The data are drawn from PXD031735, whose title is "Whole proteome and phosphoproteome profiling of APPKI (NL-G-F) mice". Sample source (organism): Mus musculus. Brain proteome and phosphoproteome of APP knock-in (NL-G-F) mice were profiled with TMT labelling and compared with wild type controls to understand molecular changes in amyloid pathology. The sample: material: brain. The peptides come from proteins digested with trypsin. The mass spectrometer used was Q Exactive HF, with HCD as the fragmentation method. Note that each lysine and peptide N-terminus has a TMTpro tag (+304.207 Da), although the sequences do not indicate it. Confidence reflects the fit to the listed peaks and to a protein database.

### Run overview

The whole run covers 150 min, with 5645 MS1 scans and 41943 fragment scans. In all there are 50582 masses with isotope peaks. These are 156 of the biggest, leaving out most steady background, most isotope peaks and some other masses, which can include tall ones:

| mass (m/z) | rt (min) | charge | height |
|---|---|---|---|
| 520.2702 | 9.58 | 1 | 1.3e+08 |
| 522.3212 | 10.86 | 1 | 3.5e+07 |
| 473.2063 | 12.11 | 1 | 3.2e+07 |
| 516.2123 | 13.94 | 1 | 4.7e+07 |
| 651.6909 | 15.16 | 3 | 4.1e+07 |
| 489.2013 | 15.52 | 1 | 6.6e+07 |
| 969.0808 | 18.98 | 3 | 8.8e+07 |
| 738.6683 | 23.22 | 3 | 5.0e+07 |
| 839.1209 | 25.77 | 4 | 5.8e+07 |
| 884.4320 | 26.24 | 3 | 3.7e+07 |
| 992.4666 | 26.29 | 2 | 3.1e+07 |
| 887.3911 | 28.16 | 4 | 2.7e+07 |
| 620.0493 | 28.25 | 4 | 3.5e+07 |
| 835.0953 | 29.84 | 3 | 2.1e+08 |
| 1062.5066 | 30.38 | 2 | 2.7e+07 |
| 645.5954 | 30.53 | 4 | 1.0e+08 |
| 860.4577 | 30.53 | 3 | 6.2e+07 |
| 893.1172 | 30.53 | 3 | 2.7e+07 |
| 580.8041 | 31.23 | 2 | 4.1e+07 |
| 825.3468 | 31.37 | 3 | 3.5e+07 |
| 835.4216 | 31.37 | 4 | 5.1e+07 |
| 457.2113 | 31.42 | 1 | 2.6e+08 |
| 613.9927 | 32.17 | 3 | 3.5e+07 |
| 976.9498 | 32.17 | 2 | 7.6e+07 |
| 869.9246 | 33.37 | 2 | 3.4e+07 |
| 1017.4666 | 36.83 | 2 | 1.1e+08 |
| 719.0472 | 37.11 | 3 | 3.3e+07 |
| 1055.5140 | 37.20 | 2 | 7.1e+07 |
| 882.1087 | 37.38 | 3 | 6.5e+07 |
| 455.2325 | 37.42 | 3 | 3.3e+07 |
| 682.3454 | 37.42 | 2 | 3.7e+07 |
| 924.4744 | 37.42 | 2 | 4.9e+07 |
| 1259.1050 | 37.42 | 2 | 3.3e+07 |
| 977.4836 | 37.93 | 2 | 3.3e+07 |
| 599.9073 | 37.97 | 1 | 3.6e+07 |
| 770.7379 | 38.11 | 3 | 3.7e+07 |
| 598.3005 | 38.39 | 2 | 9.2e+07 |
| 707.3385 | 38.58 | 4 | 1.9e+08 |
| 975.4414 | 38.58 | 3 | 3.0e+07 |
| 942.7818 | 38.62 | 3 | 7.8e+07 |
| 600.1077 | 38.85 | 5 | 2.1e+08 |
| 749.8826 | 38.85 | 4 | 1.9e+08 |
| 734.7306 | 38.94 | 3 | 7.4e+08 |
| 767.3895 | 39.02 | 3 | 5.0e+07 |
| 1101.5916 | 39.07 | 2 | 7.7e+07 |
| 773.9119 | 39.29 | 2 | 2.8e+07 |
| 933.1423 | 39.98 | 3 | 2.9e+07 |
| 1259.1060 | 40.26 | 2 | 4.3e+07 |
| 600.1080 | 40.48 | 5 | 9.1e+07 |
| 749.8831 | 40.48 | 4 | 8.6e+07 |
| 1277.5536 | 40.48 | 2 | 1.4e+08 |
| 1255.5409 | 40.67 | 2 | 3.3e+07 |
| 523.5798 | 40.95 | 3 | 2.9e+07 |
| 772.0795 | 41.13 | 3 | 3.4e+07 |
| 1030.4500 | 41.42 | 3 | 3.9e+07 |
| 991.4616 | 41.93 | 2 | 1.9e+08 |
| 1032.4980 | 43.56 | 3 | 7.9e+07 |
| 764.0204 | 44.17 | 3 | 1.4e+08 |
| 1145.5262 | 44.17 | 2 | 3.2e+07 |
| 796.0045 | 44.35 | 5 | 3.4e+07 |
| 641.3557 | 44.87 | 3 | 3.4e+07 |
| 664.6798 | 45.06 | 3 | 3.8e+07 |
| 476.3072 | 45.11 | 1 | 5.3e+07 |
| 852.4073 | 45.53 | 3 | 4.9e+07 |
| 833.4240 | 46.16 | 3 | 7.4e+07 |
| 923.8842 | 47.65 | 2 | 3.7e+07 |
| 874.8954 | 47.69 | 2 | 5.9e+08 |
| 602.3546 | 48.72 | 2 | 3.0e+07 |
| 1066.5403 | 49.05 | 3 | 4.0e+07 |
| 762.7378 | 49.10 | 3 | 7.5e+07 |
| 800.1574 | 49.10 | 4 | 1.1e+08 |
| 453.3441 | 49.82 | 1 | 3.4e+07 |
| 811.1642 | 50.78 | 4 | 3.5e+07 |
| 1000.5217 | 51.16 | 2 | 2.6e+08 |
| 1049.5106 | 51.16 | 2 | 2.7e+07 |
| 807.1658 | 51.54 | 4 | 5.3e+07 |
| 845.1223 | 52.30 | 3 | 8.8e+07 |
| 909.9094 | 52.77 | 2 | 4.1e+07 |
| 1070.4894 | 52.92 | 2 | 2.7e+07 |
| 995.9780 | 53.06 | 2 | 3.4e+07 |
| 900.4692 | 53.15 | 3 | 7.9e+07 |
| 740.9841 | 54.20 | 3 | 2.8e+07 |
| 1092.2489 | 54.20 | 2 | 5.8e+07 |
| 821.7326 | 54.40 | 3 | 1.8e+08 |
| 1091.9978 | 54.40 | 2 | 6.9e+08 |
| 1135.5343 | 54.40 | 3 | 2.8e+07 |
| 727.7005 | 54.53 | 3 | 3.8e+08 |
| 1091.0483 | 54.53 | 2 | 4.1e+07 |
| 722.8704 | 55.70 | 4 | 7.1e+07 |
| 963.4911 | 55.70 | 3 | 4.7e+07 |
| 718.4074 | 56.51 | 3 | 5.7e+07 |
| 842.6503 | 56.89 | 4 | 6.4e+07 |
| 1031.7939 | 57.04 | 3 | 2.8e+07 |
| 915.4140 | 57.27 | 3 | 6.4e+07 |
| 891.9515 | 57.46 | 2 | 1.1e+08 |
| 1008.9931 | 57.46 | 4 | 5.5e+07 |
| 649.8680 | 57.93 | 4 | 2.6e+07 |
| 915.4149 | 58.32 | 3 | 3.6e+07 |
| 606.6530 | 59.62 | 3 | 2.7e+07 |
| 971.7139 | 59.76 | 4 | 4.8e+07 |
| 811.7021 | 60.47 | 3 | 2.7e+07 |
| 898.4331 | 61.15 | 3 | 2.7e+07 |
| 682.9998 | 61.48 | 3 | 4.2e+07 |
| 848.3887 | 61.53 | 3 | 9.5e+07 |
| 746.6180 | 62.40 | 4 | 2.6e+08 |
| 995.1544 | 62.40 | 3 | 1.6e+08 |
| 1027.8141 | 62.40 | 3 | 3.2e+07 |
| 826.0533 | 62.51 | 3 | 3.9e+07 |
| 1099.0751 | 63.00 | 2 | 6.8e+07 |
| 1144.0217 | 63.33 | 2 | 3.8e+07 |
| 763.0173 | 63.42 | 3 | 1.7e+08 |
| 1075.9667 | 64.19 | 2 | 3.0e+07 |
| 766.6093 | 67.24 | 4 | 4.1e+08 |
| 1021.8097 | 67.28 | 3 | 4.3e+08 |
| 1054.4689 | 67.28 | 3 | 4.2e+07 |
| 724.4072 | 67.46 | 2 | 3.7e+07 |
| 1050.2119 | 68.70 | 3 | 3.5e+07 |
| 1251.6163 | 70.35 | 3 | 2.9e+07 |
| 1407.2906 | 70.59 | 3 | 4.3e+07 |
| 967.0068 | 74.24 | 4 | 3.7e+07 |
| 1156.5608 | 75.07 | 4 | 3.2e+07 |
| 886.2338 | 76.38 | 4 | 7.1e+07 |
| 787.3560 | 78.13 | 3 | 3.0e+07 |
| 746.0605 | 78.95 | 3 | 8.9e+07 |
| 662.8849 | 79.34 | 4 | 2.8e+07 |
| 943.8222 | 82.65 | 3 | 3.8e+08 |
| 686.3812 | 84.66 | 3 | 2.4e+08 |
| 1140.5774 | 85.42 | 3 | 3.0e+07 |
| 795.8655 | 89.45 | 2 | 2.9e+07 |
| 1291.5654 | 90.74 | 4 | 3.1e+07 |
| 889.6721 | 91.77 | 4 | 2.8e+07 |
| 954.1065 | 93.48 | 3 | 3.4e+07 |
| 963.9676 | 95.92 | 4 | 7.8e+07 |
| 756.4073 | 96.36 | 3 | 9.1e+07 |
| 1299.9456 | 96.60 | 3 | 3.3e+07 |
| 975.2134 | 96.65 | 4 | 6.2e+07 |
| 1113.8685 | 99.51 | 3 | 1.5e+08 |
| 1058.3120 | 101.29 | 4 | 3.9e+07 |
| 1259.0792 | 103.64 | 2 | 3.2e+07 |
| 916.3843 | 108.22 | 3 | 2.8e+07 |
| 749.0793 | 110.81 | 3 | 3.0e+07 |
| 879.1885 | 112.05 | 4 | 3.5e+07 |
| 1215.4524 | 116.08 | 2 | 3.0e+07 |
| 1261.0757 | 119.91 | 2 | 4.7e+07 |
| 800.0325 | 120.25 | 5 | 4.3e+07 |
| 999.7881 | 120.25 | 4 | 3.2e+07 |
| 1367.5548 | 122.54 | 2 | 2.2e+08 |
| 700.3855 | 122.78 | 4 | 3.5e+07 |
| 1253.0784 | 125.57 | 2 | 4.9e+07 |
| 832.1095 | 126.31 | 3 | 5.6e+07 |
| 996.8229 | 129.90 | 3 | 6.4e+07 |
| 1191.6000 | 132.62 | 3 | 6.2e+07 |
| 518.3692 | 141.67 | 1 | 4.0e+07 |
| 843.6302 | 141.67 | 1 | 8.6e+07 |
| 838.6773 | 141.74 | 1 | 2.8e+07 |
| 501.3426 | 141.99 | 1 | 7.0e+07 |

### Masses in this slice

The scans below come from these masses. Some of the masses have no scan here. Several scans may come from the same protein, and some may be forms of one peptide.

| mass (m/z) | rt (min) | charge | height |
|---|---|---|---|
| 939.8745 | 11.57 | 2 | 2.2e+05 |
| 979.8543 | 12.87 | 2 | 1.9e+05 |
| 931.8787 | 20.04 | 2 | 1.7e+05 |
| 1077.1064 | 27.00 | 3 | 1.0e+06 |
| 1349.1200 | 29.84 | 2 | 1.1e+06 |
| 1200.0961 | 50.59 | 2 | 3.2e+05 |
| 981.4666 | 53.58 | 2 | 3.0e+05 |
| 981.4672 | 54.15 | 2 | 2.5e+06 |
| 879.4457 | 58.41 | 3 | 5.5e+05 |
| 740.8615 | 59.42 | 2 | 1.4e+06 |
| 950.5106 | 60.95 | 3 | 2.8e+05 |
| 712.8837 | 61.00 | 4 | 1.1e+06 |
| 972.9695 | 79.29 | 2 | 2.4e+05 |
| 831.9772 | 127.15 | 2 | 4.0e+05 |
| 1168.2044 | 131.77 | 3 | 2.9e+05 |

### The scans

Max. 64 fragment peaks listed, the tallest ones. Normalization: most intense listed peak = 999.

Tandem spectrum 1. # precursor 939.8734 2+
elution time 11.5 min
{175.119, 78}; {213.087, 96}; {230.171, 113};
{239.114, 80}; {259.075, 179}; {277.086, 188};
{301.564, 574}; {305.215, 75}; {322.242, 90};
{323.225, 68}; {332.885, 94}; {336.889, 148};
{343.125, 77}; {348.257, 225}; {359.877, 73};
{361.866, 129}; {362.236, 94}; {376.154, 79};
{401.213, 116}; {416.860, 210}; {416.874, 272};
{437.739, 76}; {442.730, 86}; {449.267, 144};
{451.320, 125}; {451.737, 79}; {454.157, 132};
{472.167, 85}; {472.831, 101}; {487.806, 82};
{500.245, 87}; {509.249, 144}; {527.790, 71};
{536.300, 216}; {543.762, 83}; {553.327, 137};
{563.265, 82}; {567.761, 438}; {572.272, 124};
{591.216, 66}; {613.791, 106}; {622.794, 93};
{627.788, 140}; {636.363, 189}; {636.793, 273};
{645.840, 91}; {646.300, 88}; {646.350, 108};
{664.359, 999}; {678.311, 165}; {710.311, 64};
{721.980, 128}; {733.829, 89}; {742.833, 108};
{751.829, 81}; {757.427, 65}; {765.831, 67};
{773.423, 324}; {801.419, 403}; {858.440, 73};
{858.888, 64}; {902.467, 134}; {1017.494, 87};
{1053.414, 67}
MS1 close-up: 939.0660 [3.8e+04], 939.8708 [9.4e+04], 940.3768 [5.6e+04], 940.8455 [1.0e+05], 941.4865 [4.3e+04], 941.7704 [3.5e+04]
First choice: GSSQHTDS[Phospho]GEM[Oxidation]EVD
Confidence: very strong, 99%
Annotation:
  305.215 tag ion
  362.236 b1
  376.154 M[Oxidation]EV internal
  449.267 b2
  500.245 b7-H2O++
  509.249 b7++
  536.300 b3
  543.762 b8-H3PO4++
  572.272 b9-H3PO4++
  636.363 a4
  636.793 b10-H3PO4++
  646.350 b4-H2O
  664.359 b4
  710.311 b11-H3PO4++
  773.423 a5
  801.419 b5
  902.467 b6
  1017.494 b7

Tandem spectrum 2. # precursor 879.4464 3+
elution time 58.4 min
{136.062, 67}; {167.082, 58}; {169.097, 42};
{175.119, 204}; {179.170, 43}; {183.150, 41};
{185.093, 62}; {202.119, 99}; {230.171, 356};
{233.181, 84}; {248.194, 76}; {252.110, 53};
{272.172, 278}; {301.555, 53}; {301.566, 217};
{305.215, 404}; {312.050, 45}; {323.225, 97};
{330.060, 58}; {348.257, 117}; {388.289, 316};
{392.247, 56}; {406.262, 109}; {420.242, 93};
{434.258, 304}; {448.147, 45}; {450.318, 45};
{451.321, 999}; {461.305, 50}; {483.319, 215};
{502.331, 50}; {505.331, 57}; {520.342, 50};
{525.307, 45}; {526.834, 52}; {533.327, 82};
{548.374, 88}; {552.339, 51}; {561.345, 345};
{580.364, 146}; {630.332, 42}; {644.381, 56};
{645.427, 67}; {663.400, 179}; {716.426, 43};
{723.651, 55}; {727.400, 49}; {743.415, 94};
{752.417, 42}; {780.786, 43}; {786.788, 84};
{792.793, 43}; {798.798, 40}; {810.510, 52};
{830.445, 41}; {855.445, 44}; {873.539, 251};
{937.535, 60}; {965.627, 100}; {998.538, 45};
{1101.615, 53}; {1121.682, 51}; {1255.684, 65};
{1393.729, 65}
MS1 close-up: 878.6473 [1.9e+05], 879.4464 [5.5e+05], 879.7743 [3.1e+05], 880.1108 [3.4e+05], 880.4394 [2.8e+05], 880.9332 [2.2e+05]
First choice: EVKSS[Phospho]PSES[Phospho]PLM[Oxidation]EK
Confidence: moderate, 80%
Could also be: EVKSS[Phospho]PS[Phospho]ESPLM[Oxidation]EK [very weak, 15%]
Annotation (first sequence):
  305.215 tag ion
  406.262 a1
  434.258 b1
  451.321 y1
  483.319 b3++
  505.331 a2
  526.834 b4++
  533.327 b2
  561.345 b5-H3PO4++
  580.364 y2
  663.400 y3-CH4SO
  727.400 y3
  873.539 y5-CH4SO
  937.535 y5
  965.627 b3
  1121.682 b5-H3PO4

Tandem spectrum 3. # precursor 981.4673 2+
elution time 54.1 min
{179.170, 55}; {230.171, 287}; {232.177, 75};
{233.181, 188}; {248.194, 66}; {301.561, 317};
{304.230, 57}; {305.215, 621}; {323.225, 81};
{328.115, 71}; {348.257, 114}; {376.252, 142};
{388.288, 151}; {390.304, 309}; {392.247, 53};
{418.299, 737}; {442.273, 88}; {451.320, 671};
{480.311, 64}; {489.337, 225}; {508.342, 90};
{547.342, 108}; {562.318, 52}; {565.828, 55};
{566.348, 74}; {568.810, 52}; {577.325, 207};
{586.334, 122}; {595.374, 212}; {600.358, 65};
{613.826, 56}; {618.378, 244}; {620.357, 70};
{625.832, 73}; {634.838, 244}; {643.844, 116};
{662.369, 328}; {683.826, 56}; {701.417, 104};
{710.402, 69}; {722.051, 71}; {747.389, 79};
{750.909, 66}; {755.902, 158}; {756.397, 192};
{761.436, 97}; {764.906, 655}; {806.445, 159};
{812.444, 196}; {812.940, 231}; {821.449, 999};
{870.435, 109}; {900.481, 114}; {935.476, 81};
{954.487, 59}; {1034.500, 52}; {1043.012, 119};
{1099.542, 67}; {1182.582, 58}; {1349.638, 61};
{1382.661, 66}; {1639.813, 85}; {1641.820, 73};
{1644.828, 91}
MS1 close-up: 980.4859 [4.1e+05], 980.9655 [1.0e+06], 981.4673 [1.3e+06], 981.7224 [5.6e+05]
First choice: LAEM[Oxidation]YGGGES[Phospho]DK via the M+1 peak
Confidence: strong, 85%
Annotation:
  305.215 tag ion
  390.304 a1
  418.299 b1
  451.320 y1
  489.337 b2
  566.348 y2
  618.378 b3
  701.417 b4-CH4SO
  935.476 y7-H3PO4
  1099.542 b8

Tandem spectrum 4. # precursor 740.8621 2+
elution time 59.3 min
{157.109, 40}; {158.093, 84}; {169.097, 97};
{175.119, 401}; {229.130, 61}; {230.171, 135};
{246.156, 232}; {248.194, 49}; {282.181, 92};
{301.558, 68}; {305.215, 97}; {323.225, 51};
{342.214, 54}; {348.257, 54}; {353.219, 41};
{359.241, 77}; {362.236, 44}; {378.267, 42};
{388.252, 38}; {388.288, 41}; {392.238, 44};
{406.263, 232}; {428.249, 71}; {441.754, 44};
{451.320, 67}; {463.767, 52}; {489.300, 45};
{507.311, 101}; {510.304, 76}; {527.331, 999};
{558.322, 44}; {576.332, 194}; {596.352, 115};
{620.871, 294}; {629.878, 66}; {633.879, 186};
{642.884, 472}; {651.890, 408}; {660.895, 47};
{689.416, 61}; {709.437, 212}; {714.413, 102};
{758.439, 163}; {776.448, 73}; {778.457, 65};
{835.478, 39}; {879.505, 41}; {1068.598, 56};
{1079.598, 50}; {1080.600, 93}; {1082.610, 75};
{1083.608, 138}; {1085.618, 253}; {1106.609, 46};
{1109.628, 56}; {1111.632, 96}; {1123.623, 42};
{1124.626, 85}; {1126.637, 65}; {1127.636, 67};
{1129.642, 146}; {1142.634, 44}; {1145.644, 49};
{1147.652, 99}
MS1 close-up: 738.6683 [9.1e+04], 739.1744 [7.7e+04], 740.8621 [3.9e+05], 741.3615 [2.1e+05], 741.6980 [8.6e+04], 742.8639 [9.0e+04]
First choice: TTS[Phospho]IS[Phospho]PALAR
Confidence: very strong, 98%
Annotation:
  157.109 y1-H2O
  158.093 y1-NH3
  175.119 y1
  229.130 y2-NH3
  246.156 y2
  282.181 PAL internal
  305.215 tag ion
  342.214 y3-NH3
  353.219 PALA internal
  359.241 y3
  378.267 a1
  406.263 b1
  489.300 b2-H2O
  507.311 b2
  510.304 y5-NH3
  527.331 y5
  576.332 b3-H3PO4
  596.352 y6-H3PO4
  689.416 b4-H3PO4
  709.437 y7-H3PO4

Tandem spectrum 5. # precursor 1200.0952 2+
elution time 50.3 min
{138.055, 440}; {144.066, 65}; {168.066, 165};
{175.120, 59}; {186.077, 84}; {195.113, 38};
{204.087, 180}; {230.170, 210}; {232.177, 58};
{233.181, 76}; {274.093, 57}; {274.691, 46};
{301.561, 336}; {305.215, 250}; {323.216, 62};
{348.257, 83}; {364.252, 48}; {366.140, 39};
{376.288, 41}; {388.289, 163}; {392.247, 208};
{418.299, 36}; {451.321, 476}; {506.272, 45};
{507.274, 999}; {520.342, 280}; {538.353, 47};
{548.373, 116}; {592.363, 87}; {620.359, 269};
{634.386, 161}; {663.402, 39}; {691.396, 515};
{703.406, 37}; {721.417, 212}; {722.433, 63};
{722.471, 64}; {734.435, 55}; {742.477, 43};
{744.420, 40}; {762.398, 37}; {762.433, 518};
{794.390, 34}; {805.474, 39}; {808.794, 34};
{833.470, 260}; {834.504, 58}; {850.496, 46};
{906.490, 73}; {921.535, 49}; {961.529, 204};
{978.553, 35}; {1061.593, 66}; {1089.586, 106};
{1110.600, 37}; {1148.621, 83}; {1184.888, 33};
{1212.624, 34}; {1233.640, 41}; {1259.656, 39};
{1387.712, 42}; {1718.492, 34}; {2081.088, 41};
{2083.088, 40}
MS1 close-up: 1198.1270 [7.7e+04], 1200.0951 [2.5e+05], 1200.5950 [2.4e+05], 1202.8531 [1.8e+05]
First choice: SDIAAAQQSGM[Oxidation]SLSNS[Phospho]K
Confidence: strong, 85%
Could also be: SDIAAAQQSGM[Oxidation]SLS[Phospho]NSK [very weak, 15%]
Annotation (first sequence):
  305.215 tag ion
  364.252 a1
  392.247 b1
  451.321 y1
  507.274 b2
  520.342 y2-H3PO4
  592.363 a3
  620.359 b3
  634.386 y3-H3PO4
  663.402 a4
  691.396 b4
  721.417 y4-H3PO4
  734.435 a5
  744.420 b5-H2O
  762.433 b5
  805.474 a6
  833.470 b6
  834.504 y5-H3PO4
  921.535 y6-H3PO4
  961.529 b7
  1061.593 a8
  1089.586 b8
  1212.624 y9-H3PO4
  1233.640 b10

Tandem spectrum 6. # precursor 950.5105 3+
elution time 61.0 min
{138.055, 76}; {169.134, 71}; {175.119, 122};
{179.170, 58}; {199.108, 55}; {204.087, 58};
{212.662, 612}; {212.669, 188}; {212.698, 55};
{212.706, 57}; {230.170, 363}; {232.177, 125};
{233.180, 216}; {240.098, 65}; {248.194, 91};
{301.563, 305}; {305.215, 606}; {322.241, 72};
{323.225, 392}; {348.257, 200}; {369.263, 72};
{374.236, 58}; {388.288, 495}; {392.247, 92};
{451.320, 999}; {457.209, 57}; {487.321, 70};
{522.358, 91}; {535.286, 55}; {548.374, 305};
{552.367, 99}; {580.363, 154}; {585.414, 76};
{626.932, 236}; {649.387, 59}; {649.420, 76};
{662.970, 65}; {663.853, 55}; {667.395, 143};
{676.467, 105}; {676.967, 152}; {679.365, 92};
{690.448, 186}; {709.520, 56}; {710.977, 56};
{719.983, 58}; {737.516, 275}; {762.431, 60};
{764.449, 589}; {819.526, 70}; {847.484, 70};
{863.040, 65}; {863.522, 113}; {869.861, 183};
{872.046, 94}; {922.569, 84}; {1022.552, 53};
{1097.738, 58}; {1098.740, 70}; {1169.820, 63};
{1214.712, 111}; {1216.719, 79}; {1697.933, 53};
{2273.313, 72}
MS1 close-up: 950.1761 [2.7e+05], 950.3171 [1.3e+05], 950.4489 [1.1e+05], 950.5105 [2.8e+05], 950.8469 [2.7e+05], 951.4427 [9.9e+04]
First choice: KKT[Phospho]VSFS[Phospho]SM[Oxidation]PSEK via the M+1 peak
Confidence: weak, 60%
Could also be: KKT[Phospho]VSFSS[Phospho]M[Oxidation]PSEK via the M+1 peak [very weak, 35%]
Annotation (first sequence):
  305.215 tag ion
  369.263 b1++
  451.320 y1
  580.363 y2
  585.414 b2++
  626.932 b3-H3PO4++
  649.387 y3-H2O
  667.395 y3
  676.467 b4-H3PO4++
  676.967 b4-H3PO4++ 13C
  709.520 a1
  719.983 b5-H3PO4++
  737.516 b1
  764.449 y4
  847.484 y5-CH4SO
  1169.820 b2

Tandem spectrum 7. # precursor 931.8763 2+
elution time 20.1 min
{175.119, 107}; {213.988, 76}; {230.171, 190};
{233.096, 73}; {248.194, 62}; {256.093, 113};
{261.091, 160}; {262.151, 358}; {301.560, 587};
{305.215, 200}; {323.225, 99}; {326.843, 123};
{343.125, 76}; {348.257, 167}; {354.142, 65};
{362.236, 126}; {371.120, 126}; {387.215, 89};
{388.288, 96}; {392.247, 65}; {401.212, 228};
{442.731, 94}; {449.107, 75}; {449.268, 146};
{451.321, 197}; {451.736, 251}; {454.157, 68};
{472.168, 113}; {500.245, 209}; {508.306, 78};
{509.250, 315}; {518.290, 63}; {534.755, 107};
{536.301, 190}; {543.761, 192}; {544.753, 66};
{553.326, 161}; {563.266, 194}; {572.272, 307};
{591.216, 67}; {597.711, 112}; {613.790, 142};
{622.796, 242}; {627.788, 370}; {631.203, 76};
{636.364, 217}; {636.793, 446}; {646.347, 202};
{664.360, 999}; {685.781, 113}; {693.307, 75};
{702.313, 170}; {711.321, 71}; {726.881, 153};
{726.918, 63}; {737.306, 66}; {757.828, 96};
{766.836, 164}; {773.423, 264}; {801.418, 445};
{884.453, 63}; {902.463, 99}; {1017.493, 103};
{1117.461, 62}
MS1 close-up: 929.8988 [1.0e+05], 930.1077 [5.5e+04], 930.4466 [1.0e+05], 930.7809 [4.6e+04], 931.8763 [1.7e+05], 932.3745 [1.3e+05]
Compared with scan 1, the neutral mass is about 15.99 Da lighter. Shared peaks include scan 1's b1, b2, b3, b4, b5, b6, b7 and b7++.
First choice: GSSQHTDS[Phospho]GEMEVD
Confidence: very strong, 99%
Annotation:
  233.096 EM-CO internal
  261.091 EM internal
  305.215 tag ion
  354.142 HTD internal
  362.236 b1
  449.268 b2
  500.245 b7-H2O++
  508.306 a3
  509.250 b7++
  518.290 b3-H2O
  536.301 b3
  543.761 b8-H3PO4++
  572.272 b9-H3PO4++
  636.364 a4
  636.793 b10-H3PO4++
  646.347 b4-H2O
  664.360 b4
  685.781 b10++
  702.313 b11-H3PO4++
  766.836 b12-H3PO4++
  773.423 a5
  801.418 b5
  884.453 b6-H2O
  902.463 b6
  1017.493 b7

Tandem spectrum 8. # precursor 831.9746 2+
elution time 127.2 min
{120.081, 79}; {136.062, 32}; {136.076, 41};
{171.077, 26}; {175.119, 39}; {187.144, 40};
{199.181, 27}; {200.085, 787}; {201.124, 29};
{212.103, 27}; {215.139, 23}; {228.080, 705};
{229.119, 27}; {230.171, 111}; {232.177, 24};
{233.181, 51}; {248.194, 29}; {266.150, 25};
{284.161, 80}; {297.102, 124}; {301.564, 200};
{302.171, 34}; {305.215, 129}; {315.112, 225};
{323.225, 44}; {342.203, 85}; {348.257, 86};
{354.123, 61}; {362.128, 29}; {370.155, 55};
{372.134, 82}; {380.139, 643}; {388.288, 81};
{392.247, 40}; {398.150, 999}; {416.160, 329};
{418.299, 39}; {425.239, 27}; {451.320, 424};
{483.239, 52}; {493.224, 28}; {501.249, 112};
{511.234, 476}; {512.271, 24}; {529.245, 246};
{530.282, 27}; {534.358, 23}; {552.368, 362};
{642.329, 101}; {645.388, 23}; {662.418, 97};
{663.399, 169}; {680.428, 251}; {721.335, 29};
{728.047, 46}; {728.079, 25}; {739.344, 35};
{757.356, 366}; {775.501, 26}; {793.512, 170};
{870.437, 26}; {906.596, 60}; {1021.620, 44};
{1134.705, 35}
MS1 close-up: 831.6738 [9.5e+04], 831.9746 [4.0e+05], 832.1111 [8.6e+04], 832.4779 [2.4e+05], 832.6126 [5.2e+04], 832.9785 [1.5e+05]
First choice: IS[Phospho]GDLIQTK
Confidence: moderate, 70%
Annotation:
  305.215 tag ion
  342.203 DLI internal
  418.299 b1
  451.320 y1
  534.358 y2-H2O
  552.368 y2
  662.418 y3-H2O
  663.399 y3-NH3
  680.428 y3
  775.501 y4-H2O
  793.512 y4
  870.437 b5
  906.596 y5
  1021.620 y6

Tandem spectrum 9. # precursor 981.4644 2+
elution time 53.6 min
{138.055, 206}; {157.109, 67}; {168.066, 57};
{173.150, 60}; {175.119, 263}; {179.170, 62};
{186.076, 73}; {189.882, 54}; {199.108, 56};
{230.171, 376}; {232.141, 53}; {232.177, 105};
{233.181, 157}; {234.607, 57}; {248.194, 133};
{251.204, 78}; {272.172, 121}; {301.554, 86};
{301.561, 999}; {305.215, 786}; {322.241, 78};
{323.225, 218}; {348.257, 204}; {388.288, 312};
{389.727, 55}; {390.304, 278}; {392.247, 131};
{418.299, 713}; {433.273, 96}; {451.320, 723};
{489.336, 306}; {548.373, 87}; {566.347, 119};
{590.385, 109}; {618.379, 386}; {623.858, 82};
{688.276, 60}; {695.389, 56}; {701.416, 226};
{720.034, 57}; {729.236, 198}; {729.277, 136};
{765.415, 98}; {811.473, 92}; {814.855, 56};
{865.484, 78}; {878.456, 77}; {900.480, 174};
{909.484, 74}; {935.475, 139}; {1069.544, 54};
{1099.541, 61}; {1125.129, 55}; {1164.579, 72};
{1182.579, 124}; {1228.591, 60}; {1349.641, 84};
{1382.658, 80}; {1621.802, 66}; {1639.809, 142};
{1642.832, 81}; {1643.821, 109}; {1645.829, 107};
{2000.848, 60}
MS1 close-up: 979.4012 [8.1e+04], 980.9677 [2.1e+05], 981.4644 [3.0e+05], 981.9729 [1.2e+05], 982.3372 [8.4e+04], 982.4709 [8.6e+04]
First choice: LAEM[Oxidation]YGGGES[Phospho]DK via the M+1 peak
Confidence: very strong, 99%
Annotation:
  305.215 tag ion
  390.304 a1
  418.299 b1
  451.320 y1
  489.336 b2
  566.347 y2
  590.385 a3
  618.379 b3
  701.416 b4-CH4SO
  765.415 b4
  878.456 y6-H3PO4
  935.475 y7-H3PO4
  1099.541 b8
  1164.579 b9-CH4SO
  1228.591 b9

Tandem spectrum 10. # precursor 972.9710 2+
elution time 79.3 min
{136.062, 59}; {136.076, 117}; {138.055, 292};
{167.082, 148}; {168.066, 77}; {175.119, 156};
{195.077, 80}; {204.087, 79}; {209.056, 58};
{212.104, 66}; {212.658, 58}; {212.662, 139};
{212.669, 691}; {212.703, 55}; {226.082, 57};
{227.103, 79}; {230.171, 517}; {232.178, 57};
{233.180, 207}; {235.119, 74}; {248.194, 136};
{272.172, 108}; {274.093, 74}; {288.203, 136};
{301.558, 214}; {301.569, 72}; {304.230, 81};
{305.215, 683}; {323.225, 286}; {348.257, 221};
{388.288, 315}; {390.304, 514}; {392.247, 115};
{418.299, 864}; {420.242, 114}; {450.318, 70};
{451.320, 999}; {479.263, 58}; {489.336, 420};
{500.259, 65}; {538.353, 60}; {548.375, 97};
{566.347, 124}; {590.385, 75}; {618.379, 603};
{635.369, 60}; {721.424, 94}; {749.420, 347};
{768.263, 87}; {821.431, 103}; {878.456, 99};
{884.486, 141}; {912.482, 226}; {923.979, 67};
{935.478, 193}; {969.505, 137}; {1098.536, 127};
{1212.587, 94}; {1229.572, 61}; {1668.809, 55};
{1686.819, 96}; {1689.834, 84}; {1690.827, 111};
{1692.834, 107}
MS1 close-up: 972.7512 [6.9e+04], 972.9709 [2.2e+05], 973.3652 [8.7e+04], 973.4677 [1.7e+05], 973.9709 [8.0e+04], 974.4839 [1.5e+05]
First choice: LAEMYGGGES[Phospho]DK
Confidence: very strong, 99%
Annotation:
  136.076 immonium Y
  305.215 tag ion
  390.304 a1
  418.299 b1
  451.320 y1
  489.336 b2
  566.347 y2
  590.385 a3
  618.379 b3
  635.369 y3-H3PO4
  721.424 a4
  749.420 b4
  821.431 y5-H3PO4
  878.456 y6-H3PO4
  884.486 a5
  912.482 b5
  923.979 precursor-H3PO4++
  935.478 y7-H3PO4
  969.505 b6
  1098.536 y8-H3PO4
  1212.587 b9
  1229.572 y9-H3PO4

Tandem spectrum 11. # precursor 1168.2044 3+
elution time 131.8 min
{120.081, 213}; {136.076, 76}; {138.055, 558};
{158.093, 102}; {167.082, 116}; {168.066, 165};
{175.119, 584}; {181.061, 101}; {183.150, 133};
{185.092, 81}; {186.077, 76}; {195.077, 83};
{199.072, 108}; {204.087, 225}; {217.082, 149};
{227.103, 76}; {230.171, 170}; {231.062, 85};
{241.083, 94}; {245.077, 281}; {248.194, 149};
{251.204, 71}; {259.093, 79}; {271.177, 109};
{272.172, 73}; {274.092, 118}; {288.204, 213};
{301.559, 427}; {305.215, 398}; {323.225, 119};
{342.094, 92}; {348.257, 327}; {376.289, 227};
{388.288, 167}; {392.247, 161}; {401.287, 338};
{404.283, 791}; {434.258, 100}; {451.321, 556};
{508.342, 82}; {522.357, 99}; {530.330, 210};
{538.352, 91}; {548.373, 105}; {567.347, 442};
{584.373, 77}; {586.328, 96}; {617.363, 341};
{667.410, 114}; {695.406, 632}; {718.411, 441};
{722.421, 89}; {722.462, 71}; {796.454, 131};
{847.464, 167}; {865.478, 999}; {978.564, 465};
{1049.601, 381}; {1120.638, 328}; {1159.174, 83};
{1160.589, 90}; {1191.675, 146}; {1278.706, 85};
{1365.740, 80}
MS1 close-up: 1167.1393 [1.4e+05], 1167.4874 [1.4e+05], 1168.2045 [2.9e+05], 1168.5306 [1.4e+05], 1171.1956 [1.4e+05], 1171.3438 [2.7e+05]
First choice: VYQTS[Phospho]PTDEDEEDDESSAAALFTSELLR
Confidence: strong, 85%
Annotation:
  120.081 immonium F
  136.076 immonium Y
  158.093 y1-NH3
  175.119 y1
  199.072 TD-H2O internal
  217.082 TD internal
  231.062 DD internal
  241.083 EE-H2O internal
  245.077 DE internal
  259.093 EE internal
  271.177 y2-NH3
  288.204 y2
  305.215 tag ion
  376.289 a1
  401.287 y3
  404.283 b1
  530.330 y4
  567.347 b2
  617.363 y5
  667.410 a3
  695.406 b3
  718.411 y6
  796.454 b4
  847.464 y7-H2O
  865.478 y7
  978.564 y8
  1049.601 y9
  1120.638 y10
  1191.675 y11
  1278.706 y12
  1365.740 y13

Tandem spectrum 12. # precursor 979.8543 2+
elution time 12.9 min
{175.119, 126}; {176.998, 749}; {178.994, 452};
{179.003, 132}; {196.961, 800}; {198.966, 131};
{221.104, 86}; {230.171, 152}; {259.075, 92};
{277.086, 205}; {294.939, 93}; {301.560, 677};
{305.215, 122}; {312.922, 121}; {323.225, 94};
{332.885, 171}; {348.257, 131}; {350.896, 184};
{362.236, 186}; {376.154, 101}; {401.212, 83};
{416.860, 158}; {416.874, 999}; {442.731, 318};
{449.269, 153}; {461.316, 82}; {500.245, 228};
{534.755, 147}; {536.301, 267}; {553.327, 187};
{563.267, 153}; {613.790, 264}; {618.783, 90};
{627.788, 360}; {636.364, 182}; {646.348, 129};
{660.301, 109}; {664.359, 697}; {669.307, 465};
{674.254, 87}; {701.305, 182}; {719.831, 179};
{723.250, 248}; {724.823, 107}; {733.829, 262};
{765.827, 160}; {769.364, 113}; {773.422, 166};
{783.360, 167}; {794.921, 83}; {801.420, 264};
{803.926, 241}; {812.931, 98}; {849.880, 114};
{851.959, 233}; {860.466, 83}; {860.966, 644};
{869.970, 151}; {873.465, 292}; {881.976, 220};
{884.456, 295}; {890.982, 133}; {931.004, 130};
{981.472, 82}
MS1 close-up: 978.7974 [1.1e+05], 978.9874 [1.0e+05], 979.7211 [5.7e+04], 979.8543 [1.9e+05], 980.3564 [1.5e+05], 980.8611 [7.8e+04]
Compared with scan 1, the neutral mass is about 79.96 Da heavier. The peaks in common include that scan's b1, b2, b3, b4 and b5.
First choice: GSSQHT[Phospho]DS[Phospho]GEM[Oxidation]EVD
Confidence: very strong, 99%
Annotation:
  305.215 tag ion
  362.236 b1
  449.269 b2
  500.245 b7-H3PO4++
  536.301 b3
  636.364 a4
  646.348 b4-H2O
  664.359 b4
  773.422 a5
  801.420 b5
  884.456 b6-H3PO4

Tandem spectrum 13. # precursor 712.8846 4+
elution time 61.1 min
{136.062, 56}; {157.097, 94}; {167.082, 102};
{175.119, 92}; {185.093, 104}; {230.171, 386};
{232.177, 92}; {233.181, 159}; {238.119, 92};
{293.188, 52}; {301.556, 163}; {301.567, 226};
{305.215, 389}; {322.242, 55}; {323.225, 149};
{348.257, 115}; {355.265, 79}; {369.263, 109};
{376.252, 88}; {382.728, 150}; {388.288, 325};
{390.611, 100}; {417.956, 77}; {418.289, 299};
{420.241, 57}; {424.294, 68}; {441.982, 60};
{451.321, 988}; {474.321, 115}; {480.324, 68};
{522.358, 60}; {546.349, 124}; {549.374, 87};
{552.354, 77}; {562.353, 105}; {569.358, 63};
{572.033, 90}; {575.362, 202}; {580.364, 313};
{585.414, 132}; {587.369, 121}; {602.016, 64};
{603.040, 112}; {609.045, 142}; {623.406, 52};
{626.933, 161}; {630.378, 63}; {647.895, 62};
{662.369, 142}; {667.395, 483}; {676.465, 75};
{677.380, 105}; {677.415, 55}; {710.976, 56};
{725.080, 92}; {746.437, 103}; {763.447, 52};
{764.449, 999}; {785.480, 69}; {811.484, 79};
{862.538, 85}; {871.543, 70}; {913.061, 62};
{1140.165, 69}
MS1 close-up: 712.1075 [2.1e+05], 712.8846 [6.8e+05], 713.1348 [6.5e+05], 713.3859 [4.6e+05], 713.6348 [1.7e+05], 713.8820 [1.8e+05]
First choice: KKT[Phospho]VS[Phospho]FSSM[Oxidation]PSEK
Confidence: weak, 40%
Could also be: KKT[Phospho]VSFS[Phospho]SM[Oxidation]PSEK [very weak, 30%]; KKT[Phospho]VSFSS[Phospho]M[Oxidation]PSEK [very weak, 25%]
Annotation (first sequence):
  305.215 tag ion
  369.263 b1++
  382.728 y4++
  390.611 b2+++
  451.321 y1
  562.353 y2-H2O
  580.364 y2
  585.414 b2++
  626.933 b3-H3PO4++
  667.395 y3
  676.465 b4-H3PO4++
  746.437 y4-H2O
  764.449 y4

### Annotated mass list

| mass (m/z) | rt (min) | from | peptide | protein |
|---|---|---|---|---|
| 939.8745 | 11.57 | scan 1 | GSSQHTDS[Phospho]GEM[Oxidation]EVD | Hspa4l |
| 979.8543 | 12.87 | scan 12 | GSSQHT[Phospho]DS[Phospho]GEM[Oxidation]EVD | Hspa4l |
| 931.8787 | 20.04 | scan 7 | GSSQHTDS[Phospho]GEMEVD | Hspa4l |
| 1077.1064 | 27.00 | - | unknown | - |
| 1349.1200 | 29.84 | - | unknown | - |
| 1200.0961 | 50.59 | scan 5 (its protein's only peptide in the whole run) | SDIAAAQQSGM[Oxidation]SLSNS[Phospho]K (site uncertain) | Septin8 (rests on one peptide) |
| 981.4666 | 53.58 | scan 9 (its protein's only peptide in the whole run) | LAEM[Oxidation]YGGGES[Phospho]DK via the M+1 peak | Cdh10 (rests on one peptide) |
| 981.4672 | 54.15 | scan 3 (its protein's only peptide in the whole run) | LAEM[Oxidation]YGGGES[Phospho]DK via the M+1 peak | Cdh10 (rests on one peptide) |
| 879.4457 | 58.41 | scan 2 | EVKSS[Phospho]PSES[Phospho]PLM[Oxidation]EK (site uncertain) | Slc20a1 |
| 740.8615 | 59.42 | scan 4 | TTS[Phospho]IS[Phospho]PALAR | Tnik |
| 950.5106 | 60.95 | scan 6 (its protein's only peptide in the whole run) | KKT[Phospho]VSFS[Phospho]SM[Oxidation]PSEK via the M+1 peak (site uncertain) | Plcl1 (rests on one peptide) |
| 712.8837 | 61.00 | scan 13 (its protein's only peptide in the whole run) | KKT[Phospho]VS[Phospho]FSSM[Oxidation]PSEK (site uncertain) | Plcl1 (rests on one peptide) |
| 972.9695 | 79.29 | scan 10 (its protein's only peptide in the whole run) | LAEMYGGGES[Phospho]DK | Cdh10 (rests on one peptide) |
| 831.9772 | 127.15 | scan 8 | IS[Phospho]GDLIQTK (uncertain) | - |
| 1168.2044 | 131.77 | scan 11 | VYQTS[Phospho]PTDEDEEDDESSAAALFTSELLR | Tnik |

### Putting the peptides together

- Scans 4 and 11: 2 peptides of Traf2 and NCK-interacting protein kinase (Tnik, P83510). These scans cover residues 647-656 and 944-971 of its 1323 residues.